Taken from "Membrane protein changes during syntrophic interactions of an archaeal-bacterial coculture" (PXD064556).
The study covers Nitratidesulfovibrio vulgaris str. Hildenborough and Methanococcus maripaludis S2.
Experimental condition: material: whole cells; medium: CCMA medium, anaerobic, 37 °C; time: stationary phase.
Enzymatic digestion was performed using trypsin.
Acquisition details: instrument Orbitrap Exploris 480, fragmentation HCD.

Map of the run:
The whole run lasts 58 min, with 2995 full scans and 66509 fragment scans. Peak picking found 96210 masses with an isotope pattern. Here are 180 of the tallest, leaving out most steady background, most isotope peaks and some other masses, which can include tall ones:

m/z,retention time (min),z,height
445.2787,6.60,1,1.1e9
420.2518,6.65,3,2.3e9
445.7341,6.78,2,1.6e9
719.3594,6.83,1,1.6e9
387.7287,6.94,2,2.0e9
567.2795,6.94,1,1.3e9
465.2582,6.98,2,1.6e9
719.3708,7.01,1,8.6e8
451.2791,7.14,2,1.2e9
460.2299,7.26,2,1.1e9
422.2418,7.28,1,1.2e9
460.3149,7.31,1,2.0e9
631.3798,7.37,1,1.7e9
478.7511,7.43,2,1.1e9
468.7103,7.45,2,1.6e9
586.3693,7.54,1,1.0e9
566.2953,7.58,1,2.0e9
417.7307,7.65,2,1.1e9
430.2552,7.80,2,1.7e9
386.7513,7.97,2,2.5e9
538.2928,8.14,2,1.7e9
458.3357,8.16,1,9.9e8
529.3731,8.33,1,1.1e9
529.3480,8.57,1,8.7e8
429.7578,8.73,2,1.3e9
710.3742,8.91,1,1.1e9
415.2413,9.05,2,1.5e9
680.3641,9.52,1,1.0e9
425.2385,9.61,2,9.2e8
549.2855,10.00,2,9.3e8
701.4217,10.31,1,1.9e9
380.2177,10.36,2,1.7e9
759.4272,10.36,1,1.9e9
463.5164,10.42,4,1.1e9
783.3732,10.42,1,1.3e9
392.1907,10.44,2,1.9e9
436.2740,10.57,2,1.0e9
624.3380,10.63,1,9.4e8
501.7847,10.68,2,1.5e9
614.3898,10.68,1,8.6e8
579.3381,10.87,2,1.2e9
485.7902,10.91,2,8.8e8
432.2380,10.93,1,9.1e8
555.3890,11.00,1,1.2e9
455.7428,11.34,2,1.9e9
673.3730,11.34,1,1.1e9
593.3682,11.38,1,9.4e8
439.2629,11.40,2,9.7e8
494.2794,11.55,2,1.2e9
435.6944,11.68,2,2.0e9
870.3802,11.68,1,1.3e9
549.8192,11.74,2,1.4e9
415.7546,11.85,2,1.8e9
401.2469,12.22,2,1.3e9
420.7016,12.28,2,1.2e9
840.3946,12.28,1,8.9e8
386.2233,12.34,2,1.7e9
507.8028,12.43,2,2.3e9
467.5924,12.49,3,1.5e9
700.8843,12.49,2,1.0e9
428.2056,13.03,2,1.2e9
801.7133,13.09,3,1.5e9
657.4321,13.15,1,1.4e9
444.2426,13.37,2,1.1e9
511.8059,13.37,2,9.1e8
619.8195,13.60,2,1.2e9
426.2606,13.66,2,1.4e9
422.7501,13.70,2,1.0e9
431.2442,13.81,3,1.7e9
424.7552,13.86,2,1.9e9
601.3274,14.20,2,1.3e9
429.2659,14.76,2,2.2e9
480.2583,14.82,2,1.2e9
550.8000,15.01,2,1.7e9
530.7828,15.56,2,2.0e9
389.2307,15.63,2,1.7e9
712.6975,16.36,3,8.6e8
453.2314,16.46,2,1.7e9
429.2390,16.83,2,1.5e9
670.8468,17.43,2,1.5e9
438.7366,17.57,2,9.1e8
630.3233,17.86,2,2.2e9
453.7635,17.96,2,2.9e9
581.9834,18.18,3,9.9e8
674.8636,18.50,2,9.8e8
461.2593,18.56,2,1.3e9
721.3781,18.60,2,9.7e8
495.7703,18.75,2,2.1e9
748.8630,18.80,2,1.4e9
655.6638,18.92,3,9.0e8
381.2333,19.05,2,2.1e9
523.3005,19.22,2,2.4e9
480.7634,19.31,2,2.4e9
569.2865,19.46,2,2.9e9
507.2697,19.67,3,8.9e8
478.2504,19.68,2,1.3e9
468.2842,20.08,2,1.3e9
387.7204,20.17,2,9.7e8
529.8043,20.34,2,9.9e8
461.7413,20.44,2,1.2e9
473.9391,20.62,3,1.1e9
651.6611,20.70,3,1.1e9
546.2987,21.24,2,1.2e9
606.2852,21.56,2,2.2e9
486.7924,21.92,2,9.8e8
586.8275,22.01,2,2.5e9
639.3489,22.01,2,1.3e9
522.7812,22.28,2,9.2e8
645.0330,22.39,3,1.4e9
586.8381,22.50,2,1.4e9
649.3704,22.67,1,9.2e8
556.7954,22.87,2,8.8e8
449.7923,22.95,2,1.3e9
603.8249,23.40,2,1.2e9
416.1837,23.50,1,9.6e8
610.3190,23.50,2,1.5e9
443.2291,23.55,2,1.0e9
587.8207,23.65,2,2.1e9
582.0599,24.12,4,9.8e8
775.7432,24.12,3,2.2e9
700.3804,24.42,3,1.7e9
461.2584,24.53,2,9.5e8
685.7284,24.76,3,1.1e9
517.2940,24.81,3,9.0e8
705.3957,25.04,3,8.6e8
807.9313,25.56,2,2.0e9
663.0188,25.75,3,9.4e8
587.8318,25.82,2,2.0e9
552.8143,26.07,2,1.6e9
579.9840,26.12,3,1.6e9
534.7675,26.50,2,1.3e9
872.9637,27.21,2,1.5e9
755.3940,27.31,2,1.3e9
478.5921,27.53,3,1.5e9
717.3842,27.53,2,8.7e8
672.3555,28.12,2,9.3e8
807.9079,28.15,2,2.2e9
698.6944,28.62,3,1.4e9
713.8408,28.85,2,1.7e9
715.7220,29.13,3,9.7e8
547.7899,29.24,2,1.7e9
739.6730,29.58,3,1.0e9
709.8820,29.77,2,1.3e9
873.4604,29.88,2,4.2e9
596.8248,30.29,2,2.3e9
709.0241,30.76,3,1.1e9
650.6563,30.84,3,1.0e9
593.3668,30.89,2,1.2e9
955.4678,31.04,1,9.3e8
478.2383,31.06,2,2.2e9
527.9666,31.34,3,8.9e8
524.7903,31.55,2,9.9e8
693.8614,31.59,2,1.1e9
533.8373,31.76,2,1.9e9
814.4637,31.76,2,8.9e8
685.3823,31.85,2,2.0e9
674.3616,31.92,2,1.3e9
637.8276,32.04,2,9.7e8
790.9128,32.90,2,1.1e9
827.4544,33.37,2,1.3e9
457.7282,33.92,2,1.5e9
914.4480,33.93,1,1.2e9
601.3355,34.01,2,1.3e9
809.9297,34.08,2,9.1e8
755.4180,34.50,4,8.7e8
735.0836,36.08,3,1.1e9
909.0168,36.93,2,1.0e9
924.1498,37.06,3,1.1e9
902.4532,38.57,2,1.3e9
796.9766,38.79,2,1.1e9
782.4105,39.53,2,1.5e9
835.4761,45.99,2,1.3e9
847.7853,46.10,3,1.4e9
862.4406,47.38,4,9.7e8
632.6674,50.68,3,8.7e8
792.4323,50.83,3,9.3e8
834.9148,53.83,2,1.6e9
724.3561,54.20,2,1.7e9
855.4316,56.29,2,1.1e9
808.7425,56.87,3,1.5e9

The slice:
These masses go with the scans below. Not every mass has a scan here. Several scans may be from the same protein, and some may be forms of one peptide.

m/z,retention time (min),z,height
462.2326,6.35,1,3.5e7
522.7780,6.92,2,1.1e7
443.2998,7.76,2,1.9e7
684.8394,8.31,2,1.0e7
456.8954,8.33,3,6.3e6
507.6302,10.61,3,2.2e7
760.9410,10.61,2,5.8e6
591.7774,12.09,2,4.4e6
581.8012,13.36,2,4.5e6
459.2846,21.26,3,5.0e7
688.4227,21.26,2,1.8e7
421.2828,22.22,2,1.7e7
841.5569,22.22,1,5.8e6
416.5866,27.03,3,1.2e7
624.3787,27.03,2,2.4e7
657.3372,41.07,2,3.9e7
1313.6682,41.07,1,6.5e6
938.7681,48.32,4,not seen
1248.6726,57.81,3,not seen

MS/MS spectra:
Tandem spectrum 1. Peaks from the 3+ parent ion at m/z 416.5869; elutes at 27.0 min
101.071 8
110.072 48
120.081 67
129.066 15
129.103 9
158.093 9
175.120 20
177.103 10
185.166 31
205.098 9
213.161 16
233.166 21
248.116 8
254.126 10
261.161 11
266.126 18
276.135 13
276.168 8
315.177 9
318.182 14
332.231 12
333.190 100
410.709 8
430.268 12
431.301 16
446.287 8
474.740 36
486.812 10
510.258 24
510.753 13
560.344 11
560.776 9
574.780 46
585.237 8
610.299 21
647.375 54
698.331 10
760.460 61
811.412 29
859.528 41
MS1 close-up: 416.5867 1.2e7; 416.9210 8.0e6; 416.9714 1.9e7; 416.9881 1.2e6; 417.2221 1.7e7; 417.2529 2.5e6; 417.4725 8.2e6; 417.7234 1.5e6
Assigned peaks: y3+ +GKK (332.231); y4+ +V (431.301); y5+ +E (560.344); y6+ +S (647.375); y7+ +L (760.460); y8+ +V (859.528); y8++ (430.268); y9++ +I (486.812); b2+ +AG (129.066); b3+ +F (276.135); y1-H2O+ (129.103); a2+ (101.071); internal-GFI (318.182); Imm-F (120.081)
Peptide: AGFIVLSEVGKK
Estimated probability: 0.99
Close rivals: n/a
Protein: Phosphosulfolactate synthase (comA, A0A7J9S2A1, Methanococcus maripaludis)
Likely also present: GAHFGDLLHAEALGTR/4 at m/z 416.97, with y1+ (175.120); b3+ (266.126); y2+ (276.168); y3+ (333.190); b7+ (698.331); b8+ (811.412)

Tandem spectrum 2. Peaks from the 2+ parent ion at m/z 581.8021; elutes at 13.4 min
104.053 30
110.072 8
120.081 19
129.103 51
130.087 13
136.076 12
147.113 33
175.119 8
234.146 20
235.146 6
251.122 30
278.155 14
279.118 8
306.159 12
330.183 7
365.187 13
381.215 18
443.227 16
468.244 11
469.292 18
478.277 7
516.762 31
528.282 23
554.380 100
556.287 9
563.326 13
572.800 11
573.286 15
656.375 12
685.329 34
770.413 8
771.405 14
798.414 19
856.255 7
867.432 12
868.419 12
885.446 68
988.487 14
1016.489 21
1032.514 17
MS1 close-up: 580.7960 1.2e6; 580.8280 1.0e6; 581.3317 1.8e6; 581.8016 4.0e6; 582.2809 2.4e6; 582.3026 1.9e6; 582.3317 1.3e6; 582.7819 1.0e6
Assigned peaks: y1+ +K (147.113); y2+ +M (278.155); y3+ +S (365.187); b5+ (556.287); b6+ +E (685.329); b7+ +L (798.414); b8+ +S (885.446); b8++ (443.227); b9+ +M (1016.489); y1-H2O+ (129.103); y1-NH3+ (130.087); y9-H2O+ (988.487); b8-H2O+ (867.432); b8-NH3+ (868.419); precursor-H2O++ (572.800); precursor-NH3++ (573.286); Imm-M (104.053)
Peptide: RGENVELSMK
Estimated probability: 0.50
Close rivals: RGENVEISMK - 0.50
Protein: Alanine--tRNA ligase (alaS, P61710, Methanococcus maripaludis)

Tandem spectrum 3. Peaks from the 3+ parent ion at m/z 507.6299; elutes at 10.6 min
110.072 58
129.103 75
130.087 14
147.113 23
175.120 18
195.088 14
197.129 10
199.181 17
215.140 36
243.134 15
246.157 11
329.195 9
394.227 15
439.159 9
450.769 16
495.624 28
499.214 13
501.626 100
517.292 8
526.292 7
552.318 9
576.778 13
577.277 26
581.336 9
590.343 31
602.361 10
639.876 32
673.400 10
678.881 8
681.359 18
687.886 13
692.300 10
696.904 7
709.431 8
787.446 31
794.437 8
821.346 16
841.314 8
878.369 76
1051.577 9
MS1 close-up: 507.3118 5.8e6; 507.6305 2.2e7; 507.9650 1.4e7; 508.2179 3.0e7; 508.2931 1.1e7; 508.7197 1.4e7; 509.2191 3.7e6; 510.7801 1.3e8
Assigned peaks: y1+ +K (147.113); y4+ +NYK (552.318); y5+ +E (681.359); y6+ +I (794.437); y8+ +EK (1051.577); y8++ (526.292); y9++ +K (590.343); y10++ +V (639.876); b2+ +EL (243.134); b11++ (687.886); y1-H2O+ (129.103); y1-NH3+ (130.087); y8-H2O++ (517.292); b5-H2O+ (581.336); b6-H2O+ (709.431); b11-H2O++ (678.881); a2+ (215.140); precursor-H2O+++ (501.626)
Peptide: ELVKEKIENYKK
Estimated probability: 0.99
Close rivals: n/a
Protein: Phosphosulfolactate synthase (comA, A0A7J9S2A1, Methanococcus maripaludis)
Likely also present: HGEDWTDR/2 at m/z 508.22, with y1+ (175.120); b2+ (195.088); b4+ (439.159); y4+ (577.277); y5+ (692.300); y6+ (821.346); b7+ (841.314); y7+ (878.369)

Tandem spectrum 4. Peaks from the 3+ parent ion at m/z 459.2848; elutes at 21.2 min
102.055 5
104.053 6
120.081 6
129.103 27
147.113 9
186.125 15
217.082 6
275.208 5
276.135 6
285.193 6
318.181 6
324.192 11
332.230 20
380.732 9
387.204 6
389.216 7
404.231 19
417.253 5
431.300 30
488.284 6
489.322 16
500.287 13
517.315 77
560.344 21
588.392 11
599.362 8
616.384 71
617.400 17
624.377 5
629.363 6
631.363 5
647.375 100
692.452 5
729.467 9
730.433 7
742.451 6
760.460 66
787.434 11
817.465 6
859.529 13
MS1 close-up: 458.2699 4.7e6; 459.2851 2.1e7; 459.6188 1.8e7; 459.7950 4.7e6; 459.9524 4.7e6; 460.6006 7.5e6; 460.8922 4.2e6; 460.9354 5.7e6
Against scan 1, the neutral mass is about 128.09 Da heavier. The peaks in common include that scan's y3+, y4+, y5+, y6+, y7+ and y8+. Shifted by that mass: that scan's b3+ to 404.231 (b4+ here).
Assigned peaks: y1+ +K (147.113); y2+ +K (275.208); y3+ +G (332.230); y4+ +V (431.300); y5+ +E (560.344); y6+ +S (647.375); y6++ (324.192); y7+ +L (760.460); y7++ (380.732); y8+ +V (859.529); y12++ (624.377); b4+ (404.231); b5+ +I (517.315); b6+ +V (616.384); b7+ +L (729.467); y1-H2O+ (129.103); y6-H2O+ (629.363); y7-H2O+ (742.451); b3-H2O++ (120.081); b4-NH3+ (387.204); b5-NH3+ (500.287); b6-NH3+ (599.362); a5+ (489.322); a6+ (588.392); internal-GK (186.125); internal-SE (217.082); internal-AGF (276.135); internal-VGK (285.193); internal-GFI (318.181); internal-GFIV (417.253); Imm-E (102.055)
Peptide: KAGFIVLSEVGKK
Estimated probability: 0.99
Close rivals: n/a
Protein: Phosphosulfolactate synthase (comA, A0A7J9S2A1, Methanococcus maripaludis)

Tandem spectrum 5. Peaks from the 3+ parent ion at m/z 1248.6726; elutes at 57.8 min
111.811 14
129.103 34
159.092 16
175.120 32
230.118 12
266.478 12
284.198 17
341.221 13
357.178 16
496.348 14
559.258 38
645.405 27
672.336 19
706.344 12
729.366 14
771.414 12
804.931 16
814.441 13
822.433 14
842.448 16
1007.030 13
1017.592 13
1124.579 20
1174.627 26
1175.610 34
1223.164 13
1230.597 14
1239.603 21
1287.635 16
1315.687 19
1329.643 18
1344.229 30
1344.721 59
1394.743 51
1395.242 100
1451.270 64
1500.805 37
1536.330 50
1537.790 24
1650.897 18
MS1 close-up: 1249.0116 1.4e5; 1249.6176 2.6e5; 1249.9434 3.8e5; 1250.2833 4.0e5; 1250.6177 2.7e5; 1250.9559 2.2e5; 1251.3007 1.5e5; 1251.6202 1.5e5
Assigned peaks: nothing assigned
Peptide: none found

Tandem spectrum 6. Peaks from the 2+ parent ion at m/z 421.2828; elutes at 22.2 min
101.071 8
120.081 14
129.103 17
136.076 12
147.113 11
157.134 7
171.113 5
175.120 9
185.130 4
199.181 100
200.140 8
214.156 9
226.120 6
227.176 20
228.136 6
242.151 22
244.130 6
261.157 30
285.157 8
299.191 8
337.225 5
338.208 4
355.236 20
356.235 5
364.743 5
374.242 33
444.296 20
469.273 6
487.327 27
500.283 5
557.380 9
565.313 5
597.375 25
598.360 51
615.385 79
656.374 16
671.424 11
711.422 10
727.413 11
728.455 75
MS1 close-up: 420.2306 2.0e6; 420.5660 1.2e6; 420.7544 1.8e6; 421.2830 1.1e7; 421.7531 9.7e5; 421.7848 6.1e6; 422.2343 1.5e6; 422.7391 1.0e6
Assigned peaks: y1+ +K (147.113); y2+ +N (261.157); y3+ +L (374.242); y4+ +I (487.327); y5+ +Q (615.385); y6++ +I (364.743); b2+ +II (227.176); b3+ +Q (355.236); y1-H2O+ (129.103); y2-NH3+ (244.130); y5-NH3+ (598.360); b3-H2O+ (337.225); b3-NH3+ (338.208); a2+ (199.181); internal-LN-CO (200.140); internal-LN (228.136); Imm-Q (101.071)
Peptide: IIQILNK
Estimated probability: 0.99
Close rivals: n/a
Protein: Alanine--tRNA ligase (alaS, P61710, Methanococcus maripaludis)
Likely also present: IAGVDLPR/2 at m/z 420.75, with y1+ (175.120); b2+ (185.130); b3+ (242.151); y4+ (500.283); y6+ (656.374); y7+ (727.413)

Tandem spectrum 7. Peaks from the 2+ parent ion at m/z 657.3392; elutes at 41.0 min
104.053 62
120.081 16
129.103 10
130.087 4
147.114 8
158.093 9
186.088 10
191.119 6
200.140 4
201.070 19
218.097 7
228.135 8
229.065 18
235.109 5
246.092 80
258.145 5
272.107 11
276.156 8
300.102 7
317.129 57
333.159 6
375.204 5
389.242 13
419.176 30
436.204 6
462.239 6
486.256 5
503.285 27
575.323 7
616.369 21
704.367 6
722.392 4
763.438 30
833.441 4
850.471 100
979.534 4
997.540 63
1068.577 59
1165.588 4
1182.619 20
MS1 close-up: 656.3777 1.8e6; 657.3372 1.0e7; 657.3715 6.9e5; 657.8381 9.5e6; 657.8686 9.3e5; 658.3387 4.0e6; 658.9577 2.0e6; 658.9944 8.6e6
Assigned peaks: y1+ +K (147.114); y2+ +E (276.156); y3+ +L (389.242); y4+ +N (503.285); y5+ +L (616.369); y6+ +F (763.438); y7+ +S (850.471); y8+ +F (997.540); y9+ +A (1068.577); y10+ +N (1182.619); b2+ +MN (246.092); b3+ +A (317.129); y1-H2O+ (129.103); y1-NH3+ (130.087); y2-H2O+ (258.145); y4-NH3+ (486.256); y7-NH3+ (833.441); y8-H2O+ (979.534); y10-NH3+ (1165.588); b2-NH3+ (229.065); b3-NH3+ (300.102); a2+ (218.097); internal-NA-CO (158.093); internal-NA (186.088); internal-LN-CO (200.140); internal-LN (228.135); internal-FS (235.109); internal-NAF (333.159); internal-FLN (375.204); internal-SFLN (462.239); Imm-M (104.053); Imm-F (120.081)
Peptide: MNAFSFLNLEK
Estimated probability: 0.99
Close rivals: n/a
Protein: Phosphosulfolactate synthase (comA, A0A7J9S2A1, Methanococcus maripaludis)

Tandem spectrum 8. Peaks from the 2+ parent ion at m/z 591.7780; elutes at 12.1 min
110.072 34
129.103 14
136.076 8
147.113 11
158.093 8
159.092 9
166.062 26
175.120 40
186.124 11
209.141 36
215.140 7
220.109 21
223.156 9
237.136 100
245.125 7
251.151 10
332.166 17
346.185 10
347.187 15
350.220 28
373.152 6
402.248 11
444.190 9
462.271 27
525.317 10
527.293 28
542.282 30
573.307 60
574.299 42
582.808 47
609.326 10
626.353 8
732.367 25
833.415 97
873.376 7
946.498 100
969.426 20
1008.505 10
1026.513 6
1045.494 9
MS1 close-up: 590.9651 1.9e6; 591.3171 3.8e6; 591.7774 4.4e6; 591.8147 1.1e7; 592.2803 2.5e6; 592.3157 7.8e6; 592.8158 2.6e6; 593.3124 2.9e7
Assigned peaks: y1+ +K (147.113); y9+ (1045.494); b2+ +HV (237.136); b8+ (873.376); y1-H2O+ (129.103); a2+ (209.141); Imm-H (110.072); Imm-Y (136.076)
Peptide: HVSEGSEFYK
Estimated probability: 0.90
Close rivals: n/a
Protein: Coenzyme F390 synthetase (MMP0314, Q6M0F7, Methanococcus maripaludis)

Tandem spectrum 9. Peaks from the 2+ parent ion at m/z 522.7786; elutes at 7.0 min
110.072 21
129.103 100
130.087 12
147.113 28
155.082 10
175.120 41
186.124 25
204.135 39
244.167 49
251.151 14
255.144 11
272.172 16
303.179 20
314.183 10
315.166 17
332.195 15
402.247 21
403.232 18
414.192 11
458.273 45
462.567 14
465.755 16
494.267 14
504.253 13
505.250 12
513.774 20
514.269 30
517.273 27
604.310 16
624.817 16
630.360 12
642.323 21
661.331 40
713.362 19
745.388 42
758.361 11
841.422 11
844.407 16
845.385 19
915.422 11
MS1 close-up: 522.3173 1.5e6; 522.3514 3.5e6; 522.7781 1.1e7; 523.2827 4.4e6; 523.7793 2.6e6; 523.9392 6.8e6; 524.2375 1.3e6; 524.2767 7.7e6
Assigned peaks: y1+ +K (147.113); y2+ +G (204.135); y3+ +Q (332.195); y4+ +A (403.232); y6+ +NL (630.360); y7+ +D (745.388); y9++ +GK (465.755); y10++ +G (494.267); b7+ (642.323); b8+ +A (713.362); b9+ +Q (841.422); y1-H2O+ (129.103); y1-NH3+ (130.087); y2-H2O+ (186.124); y3-H2O+ (314.183); y3-NH3+ (315.166); precursor-H2O++ (513.774); precursor-NH3++ (514.269)
Peptide: GGGKDNLAQGK
Estimated probability: 0.99
Close rivals: n/a
Protein: Alanine--tRNA ligase (alaS, P61710, Methanococcus maripaludis)

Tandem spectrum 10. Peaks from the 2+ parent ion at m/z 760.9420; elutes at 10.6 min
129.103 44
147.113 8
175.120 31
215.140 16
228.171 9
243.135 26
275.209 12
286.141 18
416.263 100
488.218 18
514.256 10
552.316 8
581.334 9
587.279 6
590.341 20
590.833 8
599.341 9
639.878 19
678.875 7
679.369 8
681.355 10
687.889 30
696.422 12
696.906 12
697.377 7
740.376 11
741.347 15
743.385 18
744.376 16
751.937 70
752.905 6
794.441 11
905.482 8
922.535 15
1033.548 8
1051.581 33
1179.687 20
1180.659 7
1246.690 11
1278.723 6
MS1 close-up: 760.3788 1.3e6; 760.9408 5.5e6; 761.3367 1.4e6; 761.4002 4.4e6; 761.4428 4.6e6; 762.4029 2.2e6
The same neutral mass as scan 3, at another charge and at about the same time. The peaks in common include that scan's b11++, y1+, y4+, y5+, y6+, y8+, y9++ and y10++.
Assigned peaks: y1+ +K (147.113); y2+ +K (275.209); y4+ +NY (552.316); y5+ +E (681.355); y6+ +I (794.441); y7+ +K (922.535); y8+ +E (1051.581); y9+ +K (1179.687); y9++ (590.341); y10++ +V (639.878); y11++ +L (696.422); b2+ +EL (243.135); b5+ +VKE (599.341); b11++ (687.889); y1-H2O+ (129.103); b5-H2O+ (581.334); b11-H2O++ (678.875); b11-NH3++ (679.369); a2+ (215.140); precursor-H2O++ (751.937); internal-VK (228.171)
Peptide: ELVKEKIENYKK
Estimated probability: 0.99
Close rivals: n/a
Protein: Phosphosulfolactate synthase (comA, A0A7J9S2A1, Methanococcus maripaludis)

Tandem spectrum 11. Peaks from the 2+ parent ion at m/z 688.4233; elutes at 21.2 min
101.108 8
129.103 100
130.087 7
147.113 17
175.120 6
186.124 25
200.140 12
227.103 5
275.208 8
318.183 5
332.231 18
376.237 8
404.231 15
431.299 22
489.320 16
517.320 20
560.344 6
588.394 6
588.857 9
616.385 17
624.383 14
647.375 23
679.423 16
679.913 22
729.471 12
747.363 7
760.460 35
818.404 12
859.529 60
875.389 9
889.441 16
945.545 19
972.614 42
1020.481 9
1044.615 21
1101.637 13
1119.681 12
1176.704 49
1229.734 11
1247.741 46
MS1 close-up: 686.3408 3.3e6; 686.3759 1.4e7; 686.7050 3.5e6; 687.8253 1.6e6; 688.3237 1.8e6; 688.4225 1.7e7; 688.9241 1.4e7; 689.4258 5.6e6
The same neutral mass as scan 4, in a different charge state and at about the same time. Recurring here: scan 4's y1+, y2+, y3+, y4+, y5+, y6+, y7+ and y8+.
Assigned peaks: y1+ +K (147.113); y2+ +K (275.208); y3+ +G (332.231); y4+ +V (431.299); y5+ +E (560.344); y6+ +S (647.375); y7+ +L (760.460); y8+ +V (859.529); y9+ +I (972.614); y10+ +F (1119.681); y11+ +G (1176.704); y11++ (588.857); y12+ +A (1247.741); b2+ +KA (200.140); b4+ +GF (404.231); b5+ +I (517.320); b6+ +V (616.385); b7+ +L (729.471); b9+ +SE (945.545); b10+ +V (1044.615); b11+ +G (1101.637); b12+ +K (1229.734); y1-H2O+ (129.103); y1-NH3+ (130.087); a1+ (101.108); a4+ (376.237); a5+ (489.320); a6+ (588.394); precursor-H2O++ (679.423); precursor-NH3++ (679.913); internal-GK (186.124); internal-GFI (318.183)
Peptide: KAGFIVLSEVGKK
Estimated probability: 0.99
Close rivals: n/a
Protein: Phosphosulfolactate synthase (comA, A0A7J9S2A1, Methanococcus maripaludis)

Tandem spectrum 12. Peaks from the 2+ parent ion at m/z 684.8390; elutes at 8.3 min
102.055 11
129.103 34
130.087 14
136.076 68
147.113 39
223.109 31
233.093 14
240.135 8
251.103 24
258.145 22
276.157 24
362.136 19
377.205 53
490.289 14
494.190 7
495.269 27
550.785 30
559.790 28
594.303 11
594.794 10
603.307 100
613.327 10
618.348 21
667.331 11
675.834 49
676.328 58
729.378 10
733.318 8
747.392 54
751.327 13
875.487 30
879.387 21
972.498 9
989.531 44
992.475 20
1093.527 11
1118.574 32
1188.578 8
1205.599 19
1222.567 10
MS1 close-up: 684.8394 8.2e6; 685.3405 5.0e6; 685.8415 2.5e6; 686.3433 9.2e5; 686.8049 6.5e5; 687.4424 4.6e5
Assigned peaks: y1+ +K (147.113); y2+ +E (276.157); y3+ +T (377.205); y4+ +I (490.289); y5+ +Q (618.348); y6+ +E (747.392); y7+ +K (875.487); y8+ +N (989.531); y8++ (495.269); y9+ +E (1118.574); y9++ (559.790); y10+ +S (1205.599); y10++ (603.307); b2+ +YS (251.103); b4+ +EN (494.190); b6+ +KE (751.327); b7+ +Q (879.387); b8+ +I (992.475); b9+ +T (1093.527); b10+ +E (1222.567); y1-H2O+ (129.103); y1-NH3+ (130.087); y2-H2O+ (258.145); y6-H2O+ (729.378); y8-NH3+ (972.498); y9-H2O++ (550.785); y10-NH3+ (1188.578); y10-H2O++ (594.303); y10-NH3++ (594.794); b2-H2O+ (233.093); b3-H2O+ (362.136); b6-H2O+ (733.318); a2+ (223.109); precursor-H2O++ (675.834); precursor-NH3++ (676.328); Imm-E (102.055); Imm-Y (136.076)
Peptide: YSENKEQITEK
Estimated probability: 0.99
Close rivals: n/a
Protein: Alanine--tRNA ligase (alaS, P61710, Methanococcus maripaludis)

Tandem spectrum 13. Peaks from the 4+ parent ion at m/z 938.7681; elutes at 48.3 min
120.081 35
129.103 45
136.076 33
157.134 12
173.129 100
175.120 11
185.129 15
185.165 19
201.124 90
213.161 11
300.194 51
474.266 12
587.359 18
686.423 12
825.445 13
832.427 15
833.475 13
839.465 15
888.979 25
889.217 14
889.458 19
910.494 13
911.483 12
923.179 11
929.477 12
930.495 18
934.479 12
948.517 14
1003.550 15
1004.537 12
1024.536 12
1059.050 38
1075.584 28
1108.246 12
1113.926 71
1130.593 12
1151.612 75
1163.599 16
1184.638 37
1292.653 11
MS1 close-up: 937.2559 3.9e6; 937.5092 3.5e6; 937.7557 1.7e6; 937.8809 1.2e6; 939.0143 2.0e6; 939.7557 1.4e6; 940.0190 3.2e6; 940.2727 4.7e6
Assigned peaks: y1+ +R (175.120); y4+ +IEG (474.266); y5+ +I (587.359); y6+ +V (686.423); y8+ +DF (948.517); y11+ +SGA (1163.599); y12+ +E (1292.653); y16++ (888.979); y22+++ (839.465); y26+++ (1003.550); y28+++ +SE (1075.584); y29+++ +D (1113.926); y30+++ +L (1151.612); y31+++ +V (1184.638); b2+ +SI (201.124); b3+ +V (300.194); y8-H2O+ (930.495); a2+ (173.129); internal-IV-CO (185.165); internal-IV (213.161); Imm-F (120.081)
Peptide: SIVLDSELEIHERIELVKKDLESGADFVIIEGR
Estimated probability: 0.90
Close rivals: n/a
Protein: a variant or close relative of Phosphosulfolactate synthase (comA, A0A7J9S2A1, Methanococcus maripaludis)

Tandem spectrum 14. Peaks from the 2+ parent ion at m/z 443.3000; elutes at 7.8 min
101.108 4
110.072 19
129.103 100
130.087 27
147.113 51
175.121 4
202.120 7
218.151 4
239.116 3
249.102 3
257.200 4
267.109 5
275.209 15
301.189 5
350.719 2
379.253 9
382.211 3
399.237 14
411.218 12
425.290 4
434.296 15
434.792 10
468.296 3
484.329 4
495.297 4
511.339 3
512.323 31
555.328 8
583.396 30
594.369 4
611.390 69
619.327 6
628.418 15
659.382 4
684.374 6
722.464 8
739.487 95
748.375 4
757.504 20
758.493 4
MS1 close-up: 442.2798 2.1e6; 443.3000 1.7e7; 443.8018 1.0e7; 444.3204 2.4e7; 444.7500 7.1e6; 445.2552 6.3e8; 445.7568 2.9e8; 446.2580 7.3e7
Assigned peaks: y1+ +K (147.113); y2+ +K (275.209); b3+ +RIE (399.237); b4+ +I (512.323); b5+ +V (611.390); b6+ +K (739.487); y1-H2O+ (129.103); y1-NH3+ (130.087); y2-H2O+ (257.200); b3-NH3+ (382.211); b4-NH3+ (495.297); b5-NH3+ (594.369); b6-NH3+ (722.464); a4+ (484.329); a5+ (583.396); precursor-H2O++ (434.296); Imm-K (101.108)
Peptide: RIEIVKK
Estimated probability: 0.45
Close rivals: RIELVKK - 0.45
Protein: Phosphosulfolactate synthase (comA, A0A7J9S2A1, Methanococcus maripaludis)

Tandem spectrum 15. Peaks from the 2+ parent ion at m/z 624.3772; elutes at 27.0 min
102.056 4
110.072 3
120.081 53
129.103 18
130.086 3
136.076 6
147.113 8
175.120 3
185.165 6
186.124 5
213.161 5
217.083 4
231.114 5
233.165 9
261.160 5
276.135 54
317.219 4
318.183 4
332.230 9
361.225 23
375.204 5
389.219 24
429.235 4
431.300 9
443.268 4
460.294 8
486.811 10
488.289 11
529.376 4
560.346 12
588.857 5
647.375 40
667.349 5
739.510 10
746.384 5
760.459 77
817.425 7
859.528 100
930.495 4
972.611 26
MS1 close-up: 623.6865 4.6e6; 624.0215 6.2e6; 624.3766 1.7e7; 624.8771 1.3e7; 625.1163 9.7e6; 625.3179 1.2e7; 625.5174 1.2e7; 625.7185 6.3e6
Same neutral mass as scan 1, at another charge and at about the same time. The peaks in common include that scan's b3+, y3+, y4+, y5+, y6+, y7+, y8+ and y9++.
Assigned peaks: y1+ +K (147.113); y3+ +GK (332.230); y4+ +V (431.300); y5+ +E (560.346); y6+ +S (647.375); y7+ +L (760.459); y8+ +V (859.528); y9+ +I (972.611); y9++ (486.811); y11++ +GF (588.857); b3+ +AGF (276.135); b4+ +I (389.219); b5+ +V (488.289); y1-H2O+ (129.103); y1-NH3+ (130.086); a4+ (361.225); a5+ (460.294); internal-IV-CO (185.165); internal-GK (186.124); internal-IV (213.161); internal-SE (217.083); internal-FI-CO (233.165); internal-FI (261.160); internal-GFI (318.183); internal-VLSE (429.235); Imm-E (102.056); Imm-F (120.081)
Peptide: AGFIVLSEVGKK
Estimated probability: 0.99
Close rivals: n/a
Protein: Phosphosulfolactate synthase (comA, A0A7J9S2A1, Methanococcus maripaludis)

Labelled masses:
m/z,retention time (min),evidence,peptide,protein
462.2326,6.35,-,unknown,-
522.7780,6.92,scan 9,GGGKDNLAQGK,alaS
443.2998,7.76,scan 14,RIEIVKK (I or L uncertain),comA
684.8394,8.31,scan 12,YSENKEQITEK,alaS
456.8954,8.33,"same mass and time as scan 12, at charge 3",YSENKEQITEK,alaS
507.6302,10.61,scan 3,ELVKEKIENYKK,comA
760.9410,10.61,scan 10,ELVKEKIENYKK,comA
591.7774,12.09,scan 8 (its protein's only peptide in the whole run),HVSEGSEFYK,Coenzyme F390 synthetase (Q6M0F7) (rests on one peptide)
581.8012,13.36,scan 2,RGENVELSMK (I or L uncertain),alaS
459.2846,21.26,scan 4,KAGFIVLSEVGKK,comA
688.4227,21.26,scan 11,KAGFIVLSEVGKK,comA
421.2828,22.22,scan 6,IIQILNK,alaS
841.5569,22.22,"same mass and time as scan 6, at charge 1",IIQILNK,alaS
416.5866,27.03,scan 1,AGFIVLSEVGKK,comA
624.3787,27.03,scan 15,AGFIVLSEVGKK,comA
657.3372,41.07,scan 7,MNAFSFLNLEK,comA
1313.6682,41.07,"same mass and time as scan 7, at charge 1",MNAFSFLNLEK,comA
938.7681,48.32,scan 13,SIVLDSELEIHERIELVKKDLESGADFVIIEGR,a variant or close relative of comA
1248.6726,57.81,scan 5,unknown,-

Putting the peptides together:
- Scans 1, 3, 4, 7, 10, 11, 13, 14 and 15: 6 peptides of Phosphosulfolactate synthase (comA, A0A7J9S2A1, Methanococcus maripaludis) or of its close relatives.
- Scans 2, 6, 9 and 12: 4 peptides of Alanine--tRNA ligase (alaS, P61710, Methanococcus maripaludis). These scans cover residues 846-855 and 864-892 of its 892 residues.